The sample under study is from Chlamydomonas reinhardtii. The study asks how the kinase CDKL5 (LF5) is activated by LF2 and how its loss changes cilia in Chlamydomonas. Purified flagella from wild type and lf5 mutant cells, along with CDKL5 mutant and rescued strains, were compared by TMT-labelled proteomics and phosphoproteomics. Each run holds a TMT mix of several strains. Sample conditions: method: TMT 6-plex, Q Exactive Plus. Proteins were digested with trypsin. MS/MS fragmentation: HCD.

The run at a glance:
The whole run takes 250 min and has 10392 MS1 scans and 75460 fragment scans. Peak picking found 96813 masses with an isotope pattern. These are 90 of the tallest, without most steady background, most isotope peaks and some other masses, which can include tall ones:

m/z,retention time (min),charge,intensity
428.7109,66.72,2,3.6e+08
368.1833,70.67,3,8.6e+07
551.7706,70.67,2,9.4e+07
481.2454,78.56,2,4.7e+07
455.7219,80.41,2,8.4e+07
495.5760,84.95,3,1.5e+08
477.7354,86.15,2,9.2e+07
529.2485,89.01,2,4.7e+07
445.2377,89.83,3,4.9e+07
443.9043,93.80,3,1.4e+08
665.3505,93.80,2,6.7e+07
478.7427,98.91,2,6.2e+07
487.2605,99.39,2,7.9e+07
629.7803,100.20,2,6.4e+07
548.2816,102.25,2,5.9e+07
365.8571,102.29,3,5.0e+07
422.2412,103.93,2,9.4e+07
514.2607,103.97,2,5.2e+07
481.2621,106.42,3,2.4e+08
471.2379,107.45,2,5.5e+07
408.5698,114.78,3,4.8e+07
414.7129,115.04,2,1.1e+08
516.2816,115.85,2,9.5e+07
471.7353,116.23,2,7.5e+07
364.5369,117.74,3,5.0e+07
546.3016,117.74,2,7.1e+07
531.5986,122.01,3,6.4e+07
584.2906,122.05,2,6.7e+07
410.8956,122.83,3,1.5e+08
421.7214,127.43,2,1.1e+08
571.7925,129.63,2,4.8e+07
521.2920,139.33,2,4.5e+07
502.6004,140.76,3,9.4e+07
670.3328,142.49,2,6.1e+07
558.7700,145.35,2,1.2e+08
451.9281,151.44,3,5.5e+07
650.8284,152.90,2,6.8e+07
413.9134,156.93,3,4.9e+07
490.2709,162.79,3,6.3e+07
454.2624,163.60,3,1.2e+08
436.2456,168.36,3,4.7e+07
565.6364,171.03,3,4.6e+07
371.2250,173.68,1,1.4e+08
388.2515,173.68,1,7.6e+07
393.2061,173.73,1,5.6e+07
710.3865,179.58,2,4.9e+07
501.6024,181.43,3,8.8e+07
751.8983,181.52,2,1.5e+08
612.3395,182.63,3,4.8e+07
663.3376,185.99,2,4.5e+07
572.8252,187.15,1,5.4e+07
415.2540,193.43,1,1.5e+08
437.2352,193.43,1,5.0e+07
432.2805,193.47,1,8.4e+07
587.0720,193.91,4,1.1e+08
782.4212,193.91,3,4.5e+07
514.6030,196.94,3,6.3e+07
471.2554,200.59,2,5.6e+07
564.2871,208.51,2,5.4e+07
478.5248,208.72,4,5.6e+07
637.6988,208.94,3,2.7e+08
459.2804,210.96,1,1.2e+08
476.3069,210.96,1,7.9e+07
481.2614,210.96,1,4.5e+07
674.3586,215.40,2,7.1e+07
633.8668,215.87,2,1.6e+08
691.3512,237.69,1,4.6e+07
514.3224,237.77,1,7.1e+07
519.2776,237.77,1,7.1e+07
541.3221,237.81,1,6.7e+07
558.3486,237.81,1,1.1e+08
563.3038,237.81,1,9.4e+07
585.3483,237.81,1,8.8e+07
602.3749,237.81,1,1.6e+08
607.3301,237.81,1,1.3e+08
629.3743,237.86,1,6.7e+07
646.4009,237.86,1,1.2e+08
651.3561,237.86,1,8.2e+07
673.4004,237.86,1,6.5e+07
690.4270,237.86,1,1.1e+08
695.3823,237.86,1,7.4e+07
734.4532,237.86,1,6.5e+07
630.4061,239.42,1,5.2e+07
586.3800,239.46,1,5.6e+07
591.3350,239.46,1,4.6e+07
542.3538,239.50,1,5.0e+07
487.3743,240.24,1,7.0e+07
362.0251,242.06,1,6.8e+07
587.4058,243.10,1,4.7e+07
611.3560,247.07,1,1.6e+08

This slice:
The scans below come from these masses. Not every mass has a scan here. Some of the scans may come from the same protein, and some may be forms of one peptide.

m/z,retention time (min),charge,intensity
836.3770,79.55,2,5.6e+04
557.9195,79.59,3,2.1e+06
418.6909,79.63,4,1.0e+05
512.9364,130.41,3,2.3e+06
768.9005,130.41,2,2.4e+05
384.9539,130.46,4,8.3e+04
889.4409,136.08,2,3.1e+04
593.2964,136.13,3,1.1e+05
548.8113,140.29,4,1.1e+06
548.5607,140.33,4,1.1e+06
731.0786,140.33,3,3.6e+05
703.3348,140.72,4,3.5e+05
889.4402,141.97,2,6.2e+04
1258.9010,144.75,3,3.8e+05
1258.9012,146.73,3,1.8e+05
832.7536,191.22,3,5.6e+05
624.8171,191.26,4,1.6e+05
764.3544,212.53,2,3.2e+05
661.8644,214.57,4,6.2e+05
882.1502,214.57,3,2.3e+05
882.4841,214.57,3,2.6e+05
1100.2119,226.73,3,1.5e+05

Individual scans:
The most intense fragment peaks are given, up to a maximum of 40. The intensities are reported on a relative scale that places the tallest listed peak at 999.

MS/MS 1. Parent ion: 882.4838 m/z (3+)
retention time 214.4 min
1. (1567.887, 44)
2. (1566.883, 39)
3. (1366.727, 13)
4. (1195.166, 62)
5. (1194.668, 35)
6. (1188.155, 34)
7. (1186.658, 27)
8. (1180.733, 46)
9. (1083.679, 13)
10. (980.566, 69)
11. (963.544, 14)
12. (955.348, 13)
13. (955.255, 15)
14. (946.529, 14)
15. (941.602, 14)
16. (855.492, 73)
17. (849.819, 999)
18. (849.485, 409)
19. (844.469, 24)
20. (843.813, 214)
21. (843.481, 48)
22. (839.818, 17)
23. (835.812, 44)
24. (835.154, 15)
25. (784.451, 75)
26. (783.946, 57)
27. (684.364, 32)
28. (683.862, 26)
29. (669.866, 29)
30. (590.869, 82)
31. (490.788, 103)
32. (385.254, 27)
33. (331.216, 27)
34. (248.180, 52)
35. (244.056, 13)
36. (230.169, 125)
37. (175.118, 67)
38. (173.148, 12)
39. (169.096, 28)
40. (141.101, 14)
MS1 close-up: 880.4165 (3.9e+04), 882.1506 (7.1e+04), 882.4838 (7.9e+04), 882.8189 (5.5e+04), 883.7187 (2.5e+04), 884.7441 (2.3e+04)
Potential peptides: {"(+229.16)-TVS(+79.97)RPLDGGGAGSPAAAQK(+229.16)PLR with an M+1 precursor": 0.85, "something else": 0.15}
From: Uncharacterized protein (CHLRE_17g727550v5, A0A2K3CQR7)
Peak annotations: 849.819 -> precursor-98^3+ isotope | 849.485 -> precursor-98^3+ | 230.169 -> intact tag | 490.788 -> b7-98^2+ | 590.869 -> y9^2+ | 784.451 -> y15^2+ isotope | 980.566 -> b7-98 | 175.118 -> y1 | 783.946 -> y15^2+ | 1180.733 -> y9 | 1567.887 -> y15 isotope | 1566.883 -> y15 | 684.364 -> b13-98^2+ isotope | 385.254 -> y3 | 331.216 -> b1 | 683.862 -> b13-98^2+ | 946.529 -> y18^2+ | 941.602 -> y6 | 1366.727 -> b13-98 | 1083.679 -> y8

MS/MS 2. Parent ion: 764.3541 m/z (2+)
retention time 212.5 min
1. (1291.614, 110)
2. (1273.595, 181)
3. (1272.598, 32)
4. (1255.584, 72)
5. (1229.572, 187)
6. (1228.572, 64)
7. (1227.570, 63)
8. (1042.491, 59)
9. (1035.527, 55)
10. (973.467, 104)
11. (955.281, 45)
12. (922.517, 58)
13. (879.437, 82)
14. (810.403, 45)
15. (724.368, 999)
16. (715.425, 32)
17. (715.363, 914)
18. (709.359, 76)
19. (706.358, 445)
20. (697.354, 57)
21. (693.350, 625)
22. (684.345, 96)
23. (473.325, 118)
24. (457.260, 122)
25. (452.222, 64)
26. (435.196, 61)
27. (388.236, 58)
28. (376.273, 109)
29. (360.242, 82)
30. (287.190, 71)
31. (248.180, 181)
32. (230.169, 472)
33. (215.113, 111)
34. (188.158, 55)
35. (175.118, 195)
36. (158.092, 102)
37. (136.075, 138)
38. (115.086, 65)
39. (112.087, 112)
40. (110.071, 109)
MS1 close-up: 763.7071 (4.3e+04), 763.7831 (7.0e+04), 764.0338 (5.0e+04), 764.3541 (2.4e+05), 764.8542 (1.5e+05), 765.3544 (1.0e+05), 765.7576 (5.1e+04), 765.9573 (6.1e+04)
Potential peptides: {"(+229.16)-GTS(+79.97)YTSAVGYGR": 0.99}
From: Uncharacterized protein (CHLRE_17g727550v5, A0A2K3CQR7)
Peak annotations: 715.363 -> precursor-98^2+ | 230.169 -> intact tag | 175.118 -> y1 | 136.075 -> immonium Y | 457.260 -> b3-98 | 112.087 -> immonium R-17 | 215.113 -> y2-17 | 973.467 -> y9 | 158.092 -> y1-17 | 879.437 -> b7-98 | 360.242 -> a2 | 709.359 -> y7 | 287.190 -> b1 | 452.222 -> y4 | 435.196 -> y4-17 | 1042.491 -> y10-98 | 388.236 -> b2 | 1035.527 -> b9-98 | 810.403 -> y8

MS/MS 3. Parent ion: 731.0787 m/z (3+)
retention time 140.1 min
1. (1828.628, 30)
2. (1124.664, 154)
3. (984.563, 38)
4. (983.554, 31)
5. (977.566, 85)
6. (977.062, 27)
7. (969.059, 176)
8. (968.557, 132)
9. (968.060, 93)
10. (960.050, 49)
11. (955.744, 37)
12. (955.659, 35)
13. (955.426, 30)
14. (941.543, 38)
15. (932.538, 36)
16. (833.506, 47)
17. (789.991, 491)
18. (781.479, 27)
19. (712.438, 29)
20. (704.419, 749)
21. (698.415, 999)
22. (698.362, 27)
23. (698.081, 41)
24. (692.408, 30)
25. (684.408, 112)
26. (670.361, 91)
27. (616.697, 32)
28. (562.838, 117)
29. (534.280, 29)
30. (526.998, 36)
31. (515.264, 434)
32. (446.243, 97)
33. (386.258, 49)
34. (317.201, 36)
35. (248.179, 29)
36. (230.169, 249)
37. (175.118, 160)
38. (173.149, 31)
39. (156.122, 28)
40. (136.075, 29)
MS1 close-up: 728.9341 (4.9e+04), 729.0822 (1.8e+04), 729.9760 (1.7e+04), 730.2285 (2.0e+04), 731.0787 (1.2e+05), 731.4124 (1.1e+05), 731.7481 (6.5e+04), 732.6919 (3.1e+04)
Potential peptides: {"(+229.16)-SES(+79.97)PK(+229.16)PK(+229.16)PQAQAR": 0.99}
From: Uncharacterized protein (CHLRE_17g727550v5, A0A2K3CQR7)
Peak annotations: 698.415 -> precursor-98^3+ | 789.991 -> y10^2+ | 515.264 -> b3-98 | 230.169 -> intact tag | 175.118 -> y1 | 1124.664 -> y8 | 562.838 -> y8^2+ | 446.243 -> b2 | 670.361 -> y6 | 317.201 -> b1 | 526.998 -> y10^3+ | 712.438 -> b7-98^2+ | 534.280 -> b5^2+ | 781.479 -> y10-17^2+

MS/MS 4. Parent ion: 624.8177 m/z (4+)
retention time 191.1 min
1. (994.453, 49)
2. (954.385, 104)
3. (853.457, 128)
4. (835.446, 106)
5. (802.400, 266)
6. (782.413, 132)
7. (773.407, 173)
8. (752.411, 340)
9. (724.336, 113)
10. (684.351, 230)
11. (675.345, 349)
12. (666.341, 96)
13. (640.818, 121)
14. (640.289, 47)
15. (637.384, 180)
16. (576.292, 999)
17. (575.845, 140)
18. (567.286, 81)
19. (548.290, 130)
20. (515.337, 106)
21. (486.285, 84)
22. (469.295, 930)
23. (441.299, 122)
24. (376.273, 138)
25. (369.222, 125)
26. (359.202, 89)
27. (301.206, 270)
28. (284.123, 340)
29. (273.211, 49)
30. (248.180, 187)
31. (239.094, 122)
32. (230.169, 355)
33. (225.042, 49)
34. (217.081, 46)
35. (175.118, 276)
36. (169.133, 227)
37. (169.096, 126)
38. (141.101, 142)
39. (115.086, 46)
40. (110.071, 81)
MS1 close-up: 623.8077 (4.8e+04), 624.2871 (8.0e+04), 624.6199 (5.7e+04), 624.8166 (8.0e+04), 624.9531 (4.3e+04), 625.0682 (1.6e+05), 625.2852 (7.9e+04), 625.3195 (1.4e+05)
Potential peptides: {"(+229.16)-APAPADTPVPAGPRS(+79.97)PSTASPSR": 0.80, "something else": 0.20}
From: Uncharacterized protein (CHLRE_17g727550v5, A0A2K3CQR7), if the peptide is right
Peak annotations: 469.295 -> b3 | 230.169 -> intact tag | 675.345 -> y14-98^2+ | 752.411 -> b6 | 284.123 -> int. PAD | 175.118 -> y1 | 301.206 -> b1 | 802.400 -> y8 | 637.384 -> b5 | 773.407 -> y16-98^2+ | 141.101 -> int. PA-28 | 853.457 -> b7 | 169.096 -> int. PA | 441.299 -> a3 | 724.336 -> y14^2+ | 835.446 -> b7-18 | 359.202 -> y3 | 273.211 -> a1 | 640.289 -> y12^2+ | 217.081 -> int. DT

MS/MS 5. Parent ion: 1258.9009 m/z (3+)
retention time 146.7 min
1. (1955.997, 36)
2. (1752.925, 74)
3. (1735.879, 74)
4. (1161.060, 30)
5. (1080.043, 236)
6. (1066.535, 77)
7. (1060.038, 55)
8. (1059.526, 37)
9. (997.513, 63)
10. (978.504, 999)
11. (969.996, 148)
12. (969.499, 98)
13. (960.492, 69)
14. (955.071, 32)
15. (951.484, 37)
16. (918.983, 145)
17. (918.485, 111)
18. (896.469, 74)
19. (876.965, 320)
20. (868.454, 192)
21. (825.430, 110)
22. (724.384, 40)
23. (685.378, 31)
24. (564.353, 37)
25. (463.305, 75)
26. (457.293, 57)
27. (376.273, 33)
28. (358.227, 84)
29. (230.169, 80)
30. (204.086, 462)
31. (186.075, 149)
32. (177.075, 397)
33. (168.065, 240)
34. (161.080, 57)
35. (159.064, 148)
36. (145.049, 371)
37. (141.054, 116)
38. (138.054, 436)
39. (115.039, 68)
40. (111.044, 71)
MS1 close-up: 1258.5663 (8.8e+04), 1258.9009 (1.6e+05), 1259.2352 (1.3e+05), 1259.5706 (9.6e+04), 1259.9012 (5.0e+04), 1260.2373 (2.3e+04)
Potential peptides: {"(+229.16)-QVNNATATC(+57.02)TSK(+229.16), glycosylated (about 2020 Da of glycan, composition uncertain), taking the precursor as the M+2 isotope peak": 0.90}
From: Uncharacterized protein (CHLRE_11g467721v5, A0A2K3D7U0)
Peak annotations: 978.504 -> Y1^2+ | 204.086 -> HexNAc | 138.054 -> HexNAc fragment | 876.965 -> Y0^2+ | 168.065 -> HexNAc-2H2O | 1080.043 -> Y2^2+ | 186.075 -> HexNAc-H2O | 825.430 -> y5 | 358.227 -> b1 | 230.169 -> intact tag | 463.305 -> y2 | 1752.925 -> Y0 | 896.469 -> y6 | 997.513 -> y7 | 457.293 -> b2 | 724.384 -> y4 | 564.353 -> y3 | 1955.997 -> Y1 | 376.273 -> y1 | 685.378 -> b4 | 1161.060 -> Y3^2+

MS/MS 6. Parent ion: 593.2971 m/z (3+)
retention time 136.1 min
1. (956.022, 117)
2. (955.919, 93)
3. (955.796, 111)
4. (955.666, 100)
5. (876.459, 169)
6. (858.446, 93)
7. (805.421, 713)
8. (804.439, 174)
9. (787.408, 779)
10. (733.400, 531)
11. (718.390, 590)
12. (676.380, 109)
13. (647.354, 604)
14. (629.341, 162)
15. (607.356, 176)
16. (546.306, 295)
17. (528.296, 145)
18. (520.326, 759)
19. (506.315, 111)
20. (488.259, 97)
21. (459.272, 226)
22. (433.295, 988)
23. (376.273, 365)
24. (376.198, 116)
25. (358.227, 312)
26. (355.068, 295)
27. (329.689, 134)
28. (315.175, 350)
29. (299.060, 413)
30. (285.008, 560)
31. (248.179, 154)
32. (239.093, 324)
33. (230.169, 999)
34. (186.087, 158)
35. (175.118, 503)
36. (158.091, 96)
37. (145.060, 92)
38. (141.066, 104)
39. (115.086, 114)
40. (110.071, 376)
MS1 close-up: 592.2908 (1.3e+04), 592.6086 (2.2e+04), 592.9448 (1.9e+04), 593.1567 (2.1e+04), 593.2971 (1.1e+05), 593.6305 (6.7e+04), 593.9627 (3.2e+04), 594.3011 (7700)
Potential peptides: {"(+229.16)-QTSTASAAGS(+79.97)SSGK(+229.16)": 0.95}
From: Uncharacterized protein (CHLRE_17g727550v5, A0A2K3CQR7)
Peak annotations: 230.169 -> intact tag | 433.295 -> y2 | 787.408 -> b6-18 | 520.326 -> y3 | 805.421 -> b6 | 647.354 -> b4 | 718.390 -> b5 | 733.400 -> y6-98 | 376.273 -> y1 | 358.227 -> b1 | 546.306 -> b3 | 459.272 -> b2 | 607.356 -> y4 | 804.439 -> y7-98 | 876.459 -> b7 | 629.341 -> b4-18 | 528.296 -> b3-18 | 676.380 -> y5-98 | 858.446 -> b7-18 | 145.060 -> int. SG

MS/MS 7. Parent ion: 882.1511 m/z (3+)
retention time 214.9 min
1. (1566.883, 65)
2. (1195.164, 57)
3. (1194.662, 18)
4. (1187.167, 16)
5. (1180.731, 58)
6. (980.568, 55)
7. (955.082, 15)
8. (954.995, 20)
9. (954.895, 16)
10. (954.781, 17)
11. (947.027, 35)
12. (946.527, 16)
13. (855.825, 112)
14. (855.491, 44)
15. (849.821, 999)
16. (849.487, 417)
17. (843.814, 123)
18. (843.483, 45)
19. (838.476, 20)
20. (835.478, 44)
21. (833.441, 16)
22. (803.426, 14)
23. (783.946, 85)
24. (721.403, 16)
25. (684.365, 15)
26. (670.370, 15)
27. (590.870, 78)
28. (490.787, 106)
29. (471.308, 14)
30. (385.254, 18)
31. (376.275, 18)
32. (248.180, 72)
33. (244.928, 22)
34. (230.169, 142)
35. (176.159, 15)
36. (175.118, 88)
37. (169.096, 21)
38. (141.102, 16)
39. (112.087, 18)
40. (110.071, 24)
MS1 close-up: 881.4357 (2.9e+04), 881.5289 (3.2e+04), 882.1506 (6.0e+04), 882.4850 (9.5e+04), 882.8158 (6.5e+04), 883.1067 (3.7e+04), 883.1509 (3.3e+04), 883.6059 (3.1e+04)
Potential peptides: {"(+229.16)-T(+79.97)VSRPLDGGGAGSPAAAQK(+229.16)PLR": 0.55, "(+229.16)-TVS(+79.97)RPLDGGGAGSPAAAQK(+229.16)PLR": 0.35}
From: Uncharacterized protein (CHLRE_17g727550v5, A0A2K3CQR7)
Peak annotations (top candidate): 849.821 -> precursor-98^3+ isotope | 849.487 -> precursor-98^3+ | 230.169 -> intact tag | 490.787 -> b7-98^2+ | 175.118 -> y1 | 783.946 -> y15^2+ | 590.870 -> y9^2+ | 1566.883 -> y15 | 1180.731 -> y9 | 980.568 -> b7-98 | 947.027 -> y18^2+ isotope | 385.254 -> y3 | 112.087 -> immonium R-17 | 946.527 -> y18^2+ | 471.308 -> y6^2+ | 803.426 -> b16-98^2+

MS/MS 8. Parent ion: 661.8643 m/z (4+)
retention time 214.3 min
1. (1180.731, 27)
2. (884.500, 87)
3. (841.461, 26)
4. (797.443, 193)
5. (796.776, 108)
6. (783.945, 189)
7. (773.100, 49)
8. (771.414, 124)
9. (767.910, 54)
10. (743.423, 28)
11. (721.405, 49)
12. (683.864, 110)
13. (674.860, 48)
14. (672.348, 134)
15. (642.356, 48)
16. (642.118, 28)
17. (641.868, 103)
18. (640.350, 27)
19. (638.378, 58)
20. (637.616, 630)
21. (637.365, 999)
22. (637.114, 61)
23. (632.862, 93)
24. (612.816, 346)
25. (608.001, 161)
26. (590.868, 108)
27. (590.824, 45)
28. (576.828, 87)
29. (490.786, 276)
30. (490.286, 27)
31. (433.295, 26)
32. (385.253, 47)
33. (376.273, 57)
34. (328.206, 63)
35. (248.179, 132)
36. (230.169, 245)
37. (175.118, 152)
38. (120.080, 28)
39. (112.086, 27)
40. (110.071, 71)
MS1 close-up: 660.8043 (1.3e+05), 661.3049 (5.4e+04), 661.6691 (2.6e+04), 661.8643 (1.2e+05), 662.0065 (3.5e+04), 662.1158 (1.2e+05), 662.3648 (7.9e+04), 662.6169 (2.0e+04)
Potential peptides: {"(+229.16)-T(+79.97)VSRPLDGGGAGSPAAAQK(+229.16)PLR": 0.65, "(+229.16)-TVS(+79.97)RPLDGGGAGSPAAAQK(+229.16)PLR": 0.25}
From: Uncharacterized protein (CHLRE_17g727550v5, A0A2K3CQR7)
Peak annotations (top candidate): 637.365 -> precursor-98^4+ | 637.616 -> precursor-98^4+ isotope | 490.786 -> b7-98^2+ | 230.169 -> intact tag | 783.945 -> y15^2+ | 175.118 -> y1 | 683.864 -> b13-98^2+ | 590.868 -> y9^2+ | 328.206 -> b4-98^2+ | 767.910 -> b15-98^2+ | 385.253 -> y3 | 112.086 -> immonium R-17 | 640.350 -> b12-98^2+ | 1180.731 -> y9 | 841.461 -> y16^2+

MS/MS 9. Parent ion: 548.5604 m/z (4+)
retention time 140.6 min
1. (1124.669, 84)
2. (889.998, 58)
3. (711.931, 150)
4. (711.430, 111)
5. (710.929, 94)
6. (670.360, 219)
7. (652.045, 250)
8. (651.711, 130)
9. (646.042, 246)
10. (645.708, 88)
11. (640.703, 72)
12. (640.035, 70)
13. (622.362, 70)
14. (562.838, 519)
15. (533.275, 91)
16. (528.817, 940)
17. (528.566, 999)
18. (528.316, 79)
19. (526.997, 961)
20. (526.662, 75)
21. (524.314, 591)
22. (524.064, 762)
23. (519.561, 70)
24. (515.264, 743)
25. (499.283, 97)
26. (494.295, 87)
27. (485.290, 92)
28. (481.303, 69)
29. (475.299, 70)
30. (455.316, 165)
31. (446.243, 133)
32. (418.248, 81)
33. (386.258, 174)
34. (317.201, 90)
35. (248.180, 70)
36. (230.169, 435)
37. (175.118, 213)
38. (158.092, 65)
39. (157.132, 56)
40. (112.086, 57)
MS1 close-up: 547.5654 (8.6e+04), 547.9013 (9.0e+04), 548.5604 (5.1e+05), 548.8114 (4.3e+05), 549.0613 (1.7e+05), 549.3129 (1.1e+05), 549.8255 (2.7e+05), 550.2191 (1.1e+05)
The same neutral mass as scan 3, at another charge. Shared peaks include scan 3's b1, b2, y1, y6, y8, y8^2+ and y10^3+.
Potential peptides: {"(+229.16)-SES(+79.97)PK(+229.16)PK(+229.16)PQAQAR": 0.99}
From: Uncharacterized protein (CHLRE_17g727550v5, A0A2K3CQR7)
Peak annotations: 526.997 -> y10^3+ | 524.064 -> precursor-98^4+ | 515.264 -> b3-98 | 524.314 -> precursor-98^4+ isotope | 562.838 -> y8^2+ | 230.169 -> intact tag | 670.360 -> y6 | 175.118 -> y1 | 455.316 -> int. PK(+229.16) | 446.243 -> b2 | 485.290 -> b5-98^2+ | 317.201 -> b1 | 1124.669 -> y8 | 418.248 -> a2 | 158.092 -> y1-17 | 112.086 -> immonium R-17

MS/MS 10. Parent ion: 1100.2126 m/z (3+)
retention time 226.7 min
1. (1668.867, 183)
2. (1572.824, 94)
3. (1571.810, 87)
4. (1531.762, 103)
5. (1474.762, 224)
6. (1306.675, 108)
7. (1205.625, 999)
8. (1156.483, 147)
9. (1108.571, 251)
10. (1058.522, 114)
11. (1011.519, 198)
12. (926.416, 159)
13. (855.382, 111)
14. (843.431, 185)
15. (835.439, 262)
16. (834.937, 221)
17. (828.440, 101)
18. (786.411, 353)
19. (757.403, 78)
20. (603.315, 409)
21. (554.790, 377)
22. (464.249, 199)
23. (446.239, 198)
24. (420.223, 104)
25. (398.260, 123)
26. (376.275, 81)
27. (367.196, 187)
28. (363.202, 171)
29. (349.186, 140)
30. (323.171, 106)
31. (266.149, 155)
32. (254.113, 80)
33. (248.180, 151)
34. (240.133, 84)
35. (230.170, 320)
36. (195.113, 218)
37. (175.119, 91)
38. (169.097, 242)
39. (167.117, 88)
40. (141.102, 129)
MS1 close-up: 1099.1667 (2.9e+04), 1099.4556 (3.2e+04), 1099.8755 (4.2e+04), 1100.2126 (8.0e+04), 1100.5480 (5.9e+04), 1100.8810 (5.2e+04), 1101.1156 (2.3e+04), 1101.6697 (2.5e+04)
Potential peptides: {"(+229.16)-VS(+79.97)GSSGAAM(+15.99)TPSSLAPPPATPPPAPAASSASPR with an M+1 precursor": 0.65, "(+229.16)-VSGSS(+79.97)GAAM(+15.99)TPSSLAPPPATPPPAPAASSASPR with an M+1 precursor": 0.10, "(+229.16)-VSGS(+79.97)SGAAM(+15.99)TPSSLAPPPATPPPAPAASSASPR with an M+1 precursor": 0.10}
From: Uncharacterized protein (CHLRE_17g727550v5, A0A2K3CQR7)
Peak annotations (top candidate): 1205.625 -> y13 | 603.315 -> y13^2+ | 554.790 -> y12^2+ | 786.411 -> y17^2+ | 230.170 -> intact tag | 835.439 -> y18^2+ isotope | 1108.571 -> y12 | 169.097 -> int. AP | 1474.762 -> y16 | 834.937 -> y18^2+ | 195.113 -> int. PP | 464.249 -> int. PPPAT | 1011.519 -> y11 | 367.196 -> int. PPAT | 843.431 -> y9 | 1668.867 -> y18 | 363.202 -> int. APPP | 926.416 -> b8 | 266.149 -> int. APP | 1156.483 -> b10-18 | 141.102 -> int. AP-28 | 398.260 -> b2-98 | 855.382 -> b7 | 1306.675 -> y14 | 1531.762 -> b15-98 | 828.440 -> b8-98 | 1572.824 -> y17 isotope | 175.119 -> y1 | 167.117 -> int. PP-28 | 1571.810 -> y17 | 240.133 -> int. APA | 757.403 -> b7-98

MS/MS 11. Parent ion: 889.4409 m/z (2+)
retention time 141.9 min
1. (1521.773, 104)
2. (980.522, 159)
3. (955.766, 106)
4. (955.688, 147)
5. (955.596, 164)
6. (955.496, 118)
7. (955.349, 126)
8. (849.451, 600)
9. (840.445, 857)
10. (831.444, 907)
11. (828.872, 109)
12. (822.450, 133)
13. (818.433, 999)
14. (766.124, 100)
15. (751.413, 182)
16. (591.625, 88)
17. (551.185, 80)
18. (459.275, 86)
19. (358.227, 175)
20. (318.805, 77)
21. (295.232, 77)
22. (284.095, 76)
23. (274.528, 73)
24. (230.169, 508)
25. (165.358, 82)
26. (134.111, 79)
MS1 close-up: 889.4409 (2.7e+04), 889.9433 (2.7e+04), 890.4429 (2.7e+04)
Potential peptides: {"(+229.16)-QTS(+79.97)TASAAGSSSGK(+229.16)": 0.65, "(+229.16)-QTST(+79.97)ASAAGSSSGK(+229.16)": 0.25, "something else": 0.10}
From: Uncharacterized protein (CHLRE_17g727550v5, A0A2K3CQR7)
Peak annotations (top candidate): 840.445 -> precursor-98^2+ | 230.169 -> intact tag | 751.413 -> y6 | 358.227 -> b1 | 980.522 -> y9 | 822.450 -> y7 | 459.275 -> b2

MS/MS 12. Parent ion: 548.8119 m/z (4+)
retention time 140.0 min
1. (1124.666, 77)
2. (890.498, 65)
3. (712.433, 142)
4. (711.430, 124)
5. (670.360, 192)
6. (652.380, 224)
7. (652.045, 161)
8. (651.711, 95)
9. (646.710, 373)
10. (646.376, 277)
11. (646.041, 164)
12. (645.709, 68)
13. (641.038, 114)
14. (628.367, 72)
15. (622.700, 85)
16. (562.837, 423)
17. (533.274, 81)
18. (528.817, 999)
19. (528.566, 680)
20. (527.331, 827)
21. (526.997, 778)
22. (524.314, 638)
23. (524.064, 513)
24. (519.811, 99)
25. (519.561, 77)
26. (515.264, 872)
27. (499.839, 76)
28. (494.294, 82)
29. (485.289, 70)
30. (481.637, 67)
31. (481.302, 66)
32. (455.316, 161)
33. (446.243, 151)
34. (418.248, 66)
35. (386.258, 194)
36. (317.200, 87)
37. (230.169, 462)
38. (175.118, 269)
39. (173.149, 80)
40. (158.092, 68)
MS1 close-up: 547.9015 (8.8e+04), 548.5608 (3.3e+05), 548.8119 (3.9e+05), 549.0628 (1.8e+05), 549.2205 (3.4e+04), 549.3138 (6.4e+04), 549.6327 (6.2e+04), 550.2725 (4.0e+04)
Potential peptides: {"(+229.16)-SES(+79.97)PK(+229.16)PK(+229.16)PQAQAR with an M+1 precursor": 0.99}
From: Uncharacterized protein (CHLRE_17g727550v5, A0A2K3CQR7)
Peak annotations: 515.264 -> b3-98 | 527.331 -> y10^3+ isotope | 526.997 -> y10^3+ | 524.314 -> precursor-98^4+ isotope | 524.064 -> precursor-98^4+ | 230.169 -> intact tag | 562.837 -> y8^2+ | 175.118 -> y1 | 670.360 -> y6 | 446.243 -> b2 | 317.200 -> b1 | 1124.666 -> y8 | 485.289 -> b5-98^2+ | 158.092 -> y1-17 | 418.248 -> a2

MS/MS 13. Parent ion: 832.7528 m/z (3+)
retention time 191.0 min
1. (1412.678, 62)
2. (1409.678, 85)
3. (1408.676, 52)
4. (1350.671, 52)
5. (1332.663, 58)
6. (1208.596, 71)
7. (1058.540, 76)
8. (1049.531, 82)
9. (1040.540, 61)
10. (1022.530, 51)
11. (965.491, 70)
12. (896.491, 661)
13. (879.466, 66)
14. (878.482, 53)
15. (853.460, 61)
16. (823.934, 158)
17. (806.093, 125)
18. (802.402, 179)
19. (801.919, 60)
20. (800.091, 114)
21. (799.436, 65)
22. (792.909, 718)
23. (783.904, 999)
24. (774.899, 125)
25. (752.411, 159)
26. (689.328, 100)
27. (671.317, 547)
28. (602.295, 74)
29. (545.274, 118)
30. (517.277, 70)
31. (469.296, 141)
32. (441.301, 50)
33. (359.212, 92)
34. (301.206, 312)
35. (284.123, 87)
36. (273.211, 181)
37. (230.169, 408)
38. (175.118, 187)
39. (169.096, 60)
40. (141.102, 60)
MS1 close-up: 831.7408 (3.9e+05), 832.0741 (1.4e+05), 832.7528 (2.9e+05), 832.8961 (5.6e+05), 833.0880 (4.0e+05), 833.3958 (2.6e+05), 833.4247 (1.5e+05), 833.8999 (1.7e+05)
Potential peptides: {"(+229.16)-APAPADTPVPAGPRS(+79.97)PSTASPSR": 0.65, "(+229.16)-APAPADT(+79.97)PVPAGPRSPSTASPSR": 0.20}
From: Uncharacterized protein (CHLRE_17g727550v5, A0A2K3CQR7)
Peak annotations (top candidate): 230.169 -> intact tag | 301.206 -> b1 | 175.118 -> y1 | 273.211 -> a1 | 802.402 -> y8 | 752.411 -> b6 | 823.934 -> y17-98^2+ | 469.296 -> b3 | 800.091 -> precursor-98^3+ | 284.123 -> int. PAD | 1049.531 -> y22-98^2+ | 965.491 -> y20-98^2+ | 853.460 -> b7 | 441.301 -> a3

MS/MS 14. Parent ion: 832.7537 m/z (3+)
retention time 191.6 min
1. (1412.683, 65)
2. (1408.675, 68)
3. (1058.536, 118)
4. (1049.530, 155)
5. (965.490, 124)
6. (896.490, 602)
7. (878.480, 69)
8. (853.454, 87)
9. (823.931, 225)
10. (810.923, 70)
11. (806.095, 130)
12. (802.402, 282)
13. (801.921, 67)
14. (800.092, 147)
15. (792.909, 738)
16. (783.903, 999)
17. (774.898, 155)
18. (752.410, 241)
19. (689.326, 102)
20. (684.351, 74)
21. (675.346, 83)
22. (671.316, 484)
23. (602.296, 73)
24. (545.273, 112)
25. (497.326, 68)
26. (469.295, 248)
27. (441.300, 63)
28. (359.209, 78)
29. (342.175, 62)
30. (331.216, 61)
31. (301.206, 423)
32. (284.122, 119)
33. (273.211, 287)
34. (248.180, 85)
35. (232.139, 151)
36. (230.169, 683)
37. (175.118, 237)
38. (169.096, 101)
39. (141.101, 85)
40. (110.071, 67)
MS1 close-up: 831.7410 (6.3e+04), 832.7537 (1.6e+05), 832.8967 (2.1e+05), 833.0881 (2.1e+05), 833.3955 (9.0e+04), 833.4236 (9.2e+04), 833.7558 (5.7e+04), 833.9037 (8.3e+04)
Potential peptides: {"(+229.16)-APAPADTPVPAGPRS(+79.97)PSTASPSR": 0.80, "(+229.16)-APAPADT(+79.97)PVPAGPRSPSTASPSR": 0.05, "something else": 0.15}
From: Uncharacterized protein (CHLRE_17g727550v5, A0A2K3CQR7)
Peak annotations (top candidate): 230.169 -> intact tag | 301.206 -> b1 | 273.211 -> a1 | 802.402 -> y8 | 469.295 -> b3 | 752.410 -> b6 | 175.118 -> y1 | 823.931 -> y17-98^2+ | 1049.530 -> y22-98^2+ | 800.092 -> precursor-98^3+ | 965.490 -> y20-98^2+ | 284.122 -> int. PAD | 853.454 -> b7 | 675.346 -> y14-98^2+ | 441.300 -> a3 | 342.175 -> y3-17

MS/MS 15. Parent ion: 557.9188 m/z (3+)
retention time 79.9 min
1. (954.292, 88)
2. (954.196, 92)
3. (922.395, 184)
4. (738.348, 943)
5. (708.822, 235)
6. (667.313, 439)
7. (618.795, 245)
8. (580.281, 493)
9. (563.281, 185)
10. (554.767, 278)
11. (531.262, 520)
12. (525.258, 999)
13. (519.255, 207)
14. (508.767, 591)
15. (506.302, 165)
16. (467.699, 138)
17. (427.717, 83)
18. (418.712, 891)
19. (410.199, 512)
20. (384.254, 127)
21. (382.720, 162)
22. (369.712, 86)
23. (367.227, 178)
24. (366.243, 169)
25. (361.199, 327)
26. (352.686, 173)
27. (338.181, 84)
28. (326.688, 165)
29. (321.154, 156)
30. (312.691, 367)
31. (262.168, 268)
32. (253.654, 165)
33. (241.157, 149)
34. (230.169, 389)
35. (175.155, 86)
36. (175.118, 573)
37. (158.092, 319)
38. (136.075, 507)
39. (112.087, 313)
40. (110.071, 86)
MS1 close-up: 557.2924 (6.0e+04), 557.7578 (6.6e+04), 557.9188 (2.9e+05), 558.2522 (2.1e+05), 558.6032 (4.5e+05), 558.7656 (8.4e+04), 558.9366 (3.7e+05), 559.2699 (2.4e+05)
Potential peptides: {"(+229.16)-HRES(+79.97)DASGGQYR": 0.99}
From: Uncharacterized protein (CHLRE_17g727550v5, A0A2K3CQR7)
Peak annotations: 525.258 -> precursor-98^3+ | 738.348 -> y7 | 418.712 -> b5-98^2+ | 175.118 -> y1 | 136.075 -> immonium Y | 580.281 -> y5 | 667.313 -> y6 | 230.169 -> intact tag | 361.199 -> b4-98^2+ | 158.092 -> y1-17 | 112.087 -> immonium R-17 | 554.767 -> b9-98^2+ | 262.168 -> b2^2+ | 618.795 -> b10-98^2+ | 922.395 -> y9-98 | 367.227 -> b1 | 506.302 -> b2-17 | 253.654 -> b2-17^2+ | 326.688 -> b3^2+ | 321.154 -> y2-17 | 467.699 -> b5^2+ | 110.071 -> immonium H | 338.181 -> y2

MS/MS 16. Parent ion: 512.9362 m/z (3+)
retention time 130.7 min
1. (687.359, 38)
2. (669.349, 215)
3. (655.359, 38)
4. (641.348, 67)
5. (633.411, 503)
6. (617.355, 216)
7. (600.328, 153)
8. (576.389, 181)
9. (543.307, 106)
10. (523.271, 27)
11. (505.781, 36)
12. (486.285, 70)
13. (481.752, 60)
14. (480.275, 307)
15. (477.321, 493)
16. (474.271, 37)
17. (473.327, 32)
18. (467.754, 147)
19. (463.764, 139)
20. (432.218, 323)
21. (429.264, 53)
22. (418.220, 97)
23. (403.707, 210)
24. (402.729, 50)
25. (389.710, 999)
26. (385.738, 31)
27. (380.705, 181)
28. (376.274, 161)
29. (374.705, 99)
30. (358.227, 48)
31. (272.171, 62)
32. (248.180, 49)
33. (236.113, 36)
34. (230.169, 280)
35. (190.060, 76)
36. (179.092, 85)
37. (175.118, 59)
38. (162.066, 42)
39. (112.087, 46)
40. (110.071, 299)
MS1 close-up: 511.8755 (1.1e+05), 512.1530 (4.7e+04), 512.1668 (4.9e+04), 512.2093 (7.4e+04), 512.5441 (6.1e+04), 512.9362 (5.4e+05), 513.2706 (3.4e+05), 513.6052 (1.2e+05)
Potential peptides: {"(+229.16)-GAAGGGS(+79.97)HGVTK(+229.16)": 0.99}
From: PGG domain-containing protein (CHLRE_04g227950v5, A0A2K3DUR2)
Peak annotations: 633.411 -> y4 | 477.321 -> y2 | 432.218 -> b9-98^2+ | 480.275 -> precursor-98^3+ | 110.071 -> immonium H | 230.169 -> intact tag | 669.349 -> b7-98 | 403.707 -> b8-98^2+ | 576.389 -> y3 | 376.274 -> y1 | 600.328 -> b6 | 543.307 -> b5 | 486.285 -> b4 | 481.752 -> b10-98^2+ | 429.264 -> b3 | 358.227 -> b2 | 505.781 -> y9-98^2+ | 385.738 -> y5^2+

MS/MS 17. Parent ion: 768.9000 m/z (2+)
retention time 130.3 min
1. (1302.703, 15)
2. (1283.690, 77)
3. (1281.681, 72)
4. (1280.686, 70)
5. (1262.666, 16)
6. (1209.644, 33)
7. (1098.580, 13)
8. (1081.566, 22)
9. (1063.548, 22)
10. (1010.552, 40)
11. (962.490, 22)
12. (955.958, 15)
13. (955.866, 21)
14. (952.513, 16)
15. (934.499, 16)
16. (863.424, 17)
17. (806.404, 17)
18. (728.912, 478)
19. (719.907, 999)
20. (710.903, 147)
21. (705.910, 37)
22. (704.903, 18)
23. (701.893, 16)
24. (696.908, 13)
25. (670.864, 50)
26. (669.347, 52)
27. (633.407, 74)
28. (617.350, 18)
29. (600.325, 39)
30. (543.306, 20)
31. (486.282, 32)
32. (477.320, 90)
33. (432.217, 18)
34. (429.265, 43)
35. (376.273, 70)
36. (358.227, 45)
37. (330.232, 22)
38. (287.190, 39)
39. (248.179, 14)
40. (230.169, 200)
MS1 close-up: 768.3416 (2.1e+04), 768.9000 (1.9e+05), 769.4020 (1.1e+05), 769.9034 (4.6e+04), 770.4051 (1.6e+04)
Same neutral mass as scan 16, at another charge and at about the same time. Recurring here: scan 16's b2, b3, b4, b5, b6, y1, y2 and y4.
Potential peptides: {"(+229.16)-GAAGGGS(+79.97)HGVTK(+229.16)": 0.99}
From: PGG domain-containing protein (CHLRE_04g227950v5, A0A2K3DUR2)
Peak annotations: 719.907 -> precursor-98^2+ | 230.169 -> intact tag | 477.320 -> y2 | 633.407 -> y4 | 376.273 -> y1 | 669.347 -> b7-98 | 358.227 -> b2 | 429.265 -> b3 | 1010.552 -> y9-98 | 287.190 -> b1 | 600.325 -> b6 | 486.282 -> b4 | 962.490 -> b10-98 | 1063.548 -> b11-98 | 330.232 -> a2 | 543.306 -> b5 | 432.217 -> b9-98^2+ | 806.404 -> b8-98 | 863.424 -> b9-98

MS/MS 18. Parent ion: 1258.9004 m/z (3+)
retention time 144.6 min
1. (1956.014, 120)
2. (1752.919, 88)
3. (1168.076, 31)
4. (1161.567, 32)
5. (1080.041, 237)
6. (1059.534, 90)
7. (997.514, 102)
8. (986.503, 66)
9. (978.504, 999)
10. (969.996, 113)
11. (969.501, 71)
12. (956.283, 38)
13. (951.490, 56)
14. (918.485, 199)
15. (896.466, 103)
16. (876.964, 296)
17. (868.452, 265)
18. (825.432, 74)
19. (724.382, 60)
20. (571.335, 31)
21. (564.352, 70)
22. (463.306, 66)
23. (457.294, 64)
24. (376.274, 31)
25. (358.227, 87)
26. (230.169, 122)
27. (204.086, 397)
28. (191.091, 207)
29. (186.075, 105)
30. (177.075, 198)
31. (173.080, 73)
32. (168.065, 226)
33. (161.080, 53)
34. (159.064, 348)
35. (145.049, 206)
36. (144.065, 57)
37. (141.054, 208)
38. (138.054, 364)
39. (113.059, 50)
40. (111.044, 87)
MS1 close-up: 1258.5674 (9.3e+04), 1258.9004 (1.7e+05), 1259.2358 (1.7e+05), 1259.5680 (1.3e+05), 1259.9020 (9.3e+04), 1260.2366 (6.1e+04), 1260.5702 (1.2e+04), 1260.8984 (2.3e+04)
Potential peptides: {"(+229.16)-QVNNATATC(+57.02)TSK(+229.16) with an N-glycan of about 2020 Da, composition not settled, taking the precursor as the M+2 isotope peak": 0.90}
From: Uncharacterized protein (CHLRE_11g467721v5, A0A2K3D7U0)
Peak annotations: 978.504 -> Y1^2+ | 204.086 -> HexNAc | 138.054 -> HexNAc fragment | 876.964 -> Y0^2+ | 1080.041 -> Y2^2+ | 168.065 -> HexNAc-2H2O | 230.169 -> intact tag | 1956.014 -> Y1 | 186.075 -> HexNAc-H2O | 896.466 -> y6 | 997.514 -> y7 | 1752.919 -> Y0 | 358.227 -> b1 | 825.432 -> y5 | 564.352 -> y3 | 463.306 -> y2 | 457.294 -> b2 | 724.382 -> y4 | 144.065 -> HexNAc fragment | 376.274 -> y1 | 571.335 -> b3

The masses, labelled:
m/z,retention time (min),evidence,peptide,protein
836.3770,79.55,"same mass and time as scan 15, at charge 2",(+229.16)-HRES(+79.97)DASGGQYR,Uncharacterized protein (A0A2K3CQR7)
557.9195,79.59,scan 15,(+229.16)-HRES(+79.97)DASGGQYR,Uncharacterized protein (A0A2K3CQR7)
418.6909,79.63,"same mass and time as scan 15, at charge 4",(+229.16)-HRES(+79.97)DASGGQYR,Uncharacterized protein (A0A2K3CQR7)
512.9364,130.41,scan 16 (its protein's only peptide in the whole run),(+229.16)-GAAGGGS(+79.97)HGVTK(+229.16),PGG domain-containing protein (A0A2K3DUR2) (rests on one peptide)
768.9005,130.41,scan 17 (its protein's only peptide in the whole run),(+229.16)-GAAGGGS(+79.97)HGVTK(+229.16),PGG domain-containing protein (A0A2K3DUR2) (rests on one peptide)
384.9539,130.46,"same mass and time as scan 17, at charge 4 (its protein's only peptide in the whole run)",(+229.16)-GAAGGGS(+79.97)HGVTK(+229.16),PGG domain-containing protein (A0A2K3DUR2) (rests on one peptide)
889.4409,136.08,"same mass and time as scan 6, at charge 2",(+229.16)-QTSTASAAGS(+79.97)SSGK(+229.16),Uncharacterized protein (A0A2K3CQR7)
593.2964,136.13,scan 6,(+229.16)-QTSTASAAGS(+79.97)SSGK(+229.16),Uncharacterized protein (A0A2K3CQR7)
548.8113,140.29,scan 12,(+229.16)-SES(+79.97)PK(+229.16)PK(+229.16)PQAQAR with an M+1 precursor,Uncharacterized protein (A0A2K3CQR7)
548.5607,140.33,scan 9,(+229.16)-SES(+79.97)PK(+229.16)PK(+229.16)PQAQAR,Uncharacterized protein (A0A2K3CQR7)
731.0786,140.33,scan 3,(+229.16)-SES(+79.97)PK(+229.16)PK(+229.16)PQAQAR,Uncharacterized protein (A0A2K3CQR7)
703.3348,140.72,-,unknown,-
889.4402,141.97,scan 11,(+229.16)-QTS(+79.97)TASAAGSSSGK(+229.16) (site uncertain),Uncharacterized protein (A0A2K3CQR7)
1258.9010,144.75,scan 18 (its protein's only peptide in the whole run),"(+229.16)-QVNNATATC(+57.02)TSK(+229.16), glycosylated (about 2020 Da of glycan, composition uncertain), taking the precursor as the M+2 isotope peak",Uncharacterized protein (A0A2K3D7U0) (rests on one peptide)
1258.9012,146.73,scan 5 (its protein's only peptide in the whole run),"(+229.16)-QVNNATATC(+57.02)TSK(+229.16) with an N-glycan of about 2020 Da, composition not settled, taking the precursor as the M+2 isotope peak",Uncharacterized protein (A0A2K3D7U0) (rests on one peptide)
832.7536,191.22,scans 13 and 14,(+229.16)-APAPADTPVPAGPRS(+79.97)PSTASPSR (site uncertain),Uncharacterized protein (A0A2K3CQR7)
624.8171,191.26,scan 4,(+229.16)-APAPADTPVPAGPRS(+79.97)PSTASPSR (uncertain),"Uncharacterized protein (A0A2K3CQR7), if the peptide is right"
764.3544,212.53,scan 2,(+229.16)-GTS(+79.97)YTSAVGYGR,Uncharacterized protein (A0A2K3CQR7)
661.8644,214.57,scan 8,(+229.16)-T(+79.97)VSRPLDGGGAGSPAAAQK(+229.16)PLR (site uncertain),Uncharacterized protein (A0A2K3CQR7)
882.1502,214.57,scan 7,(+229.16)-T(+79.97)VSRPLDGGGAGSPAAAQK(+229.16)PLR (site uncertain),Uncharacterized protein (A0A2K3CQR7)
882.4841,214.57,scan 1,(+229.16)-TVS(+79.97)RPLDGGGAGSPAAAQK(+229.16)PLR with an M+1 precursor,Uncharacterized protein (A0A2K3CQR7)
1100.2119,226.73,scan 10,(+229.16)-VS(+79.97)GSSGAAM(+15.99)TPSSLAPPPATPPPAPAASSASPR with an M+1 precursor (site uncertain),Uncharacterized protein (A0A2K3CQR7)

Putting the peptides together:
- Scans 1, 2, 3, 6, 7, 8, 9, 10, 11, 12, 13, 14 and 15: 7 peptides of Uncharacterized protein (CHLRE_17g727550v5, A0A2K3CQR7). These scans cover residues 129-140, 765-776, 1158-1171, 1302-1324, 1343-1377 and 1431-1463 of its 1905 residues. Scan 4 may belong here too.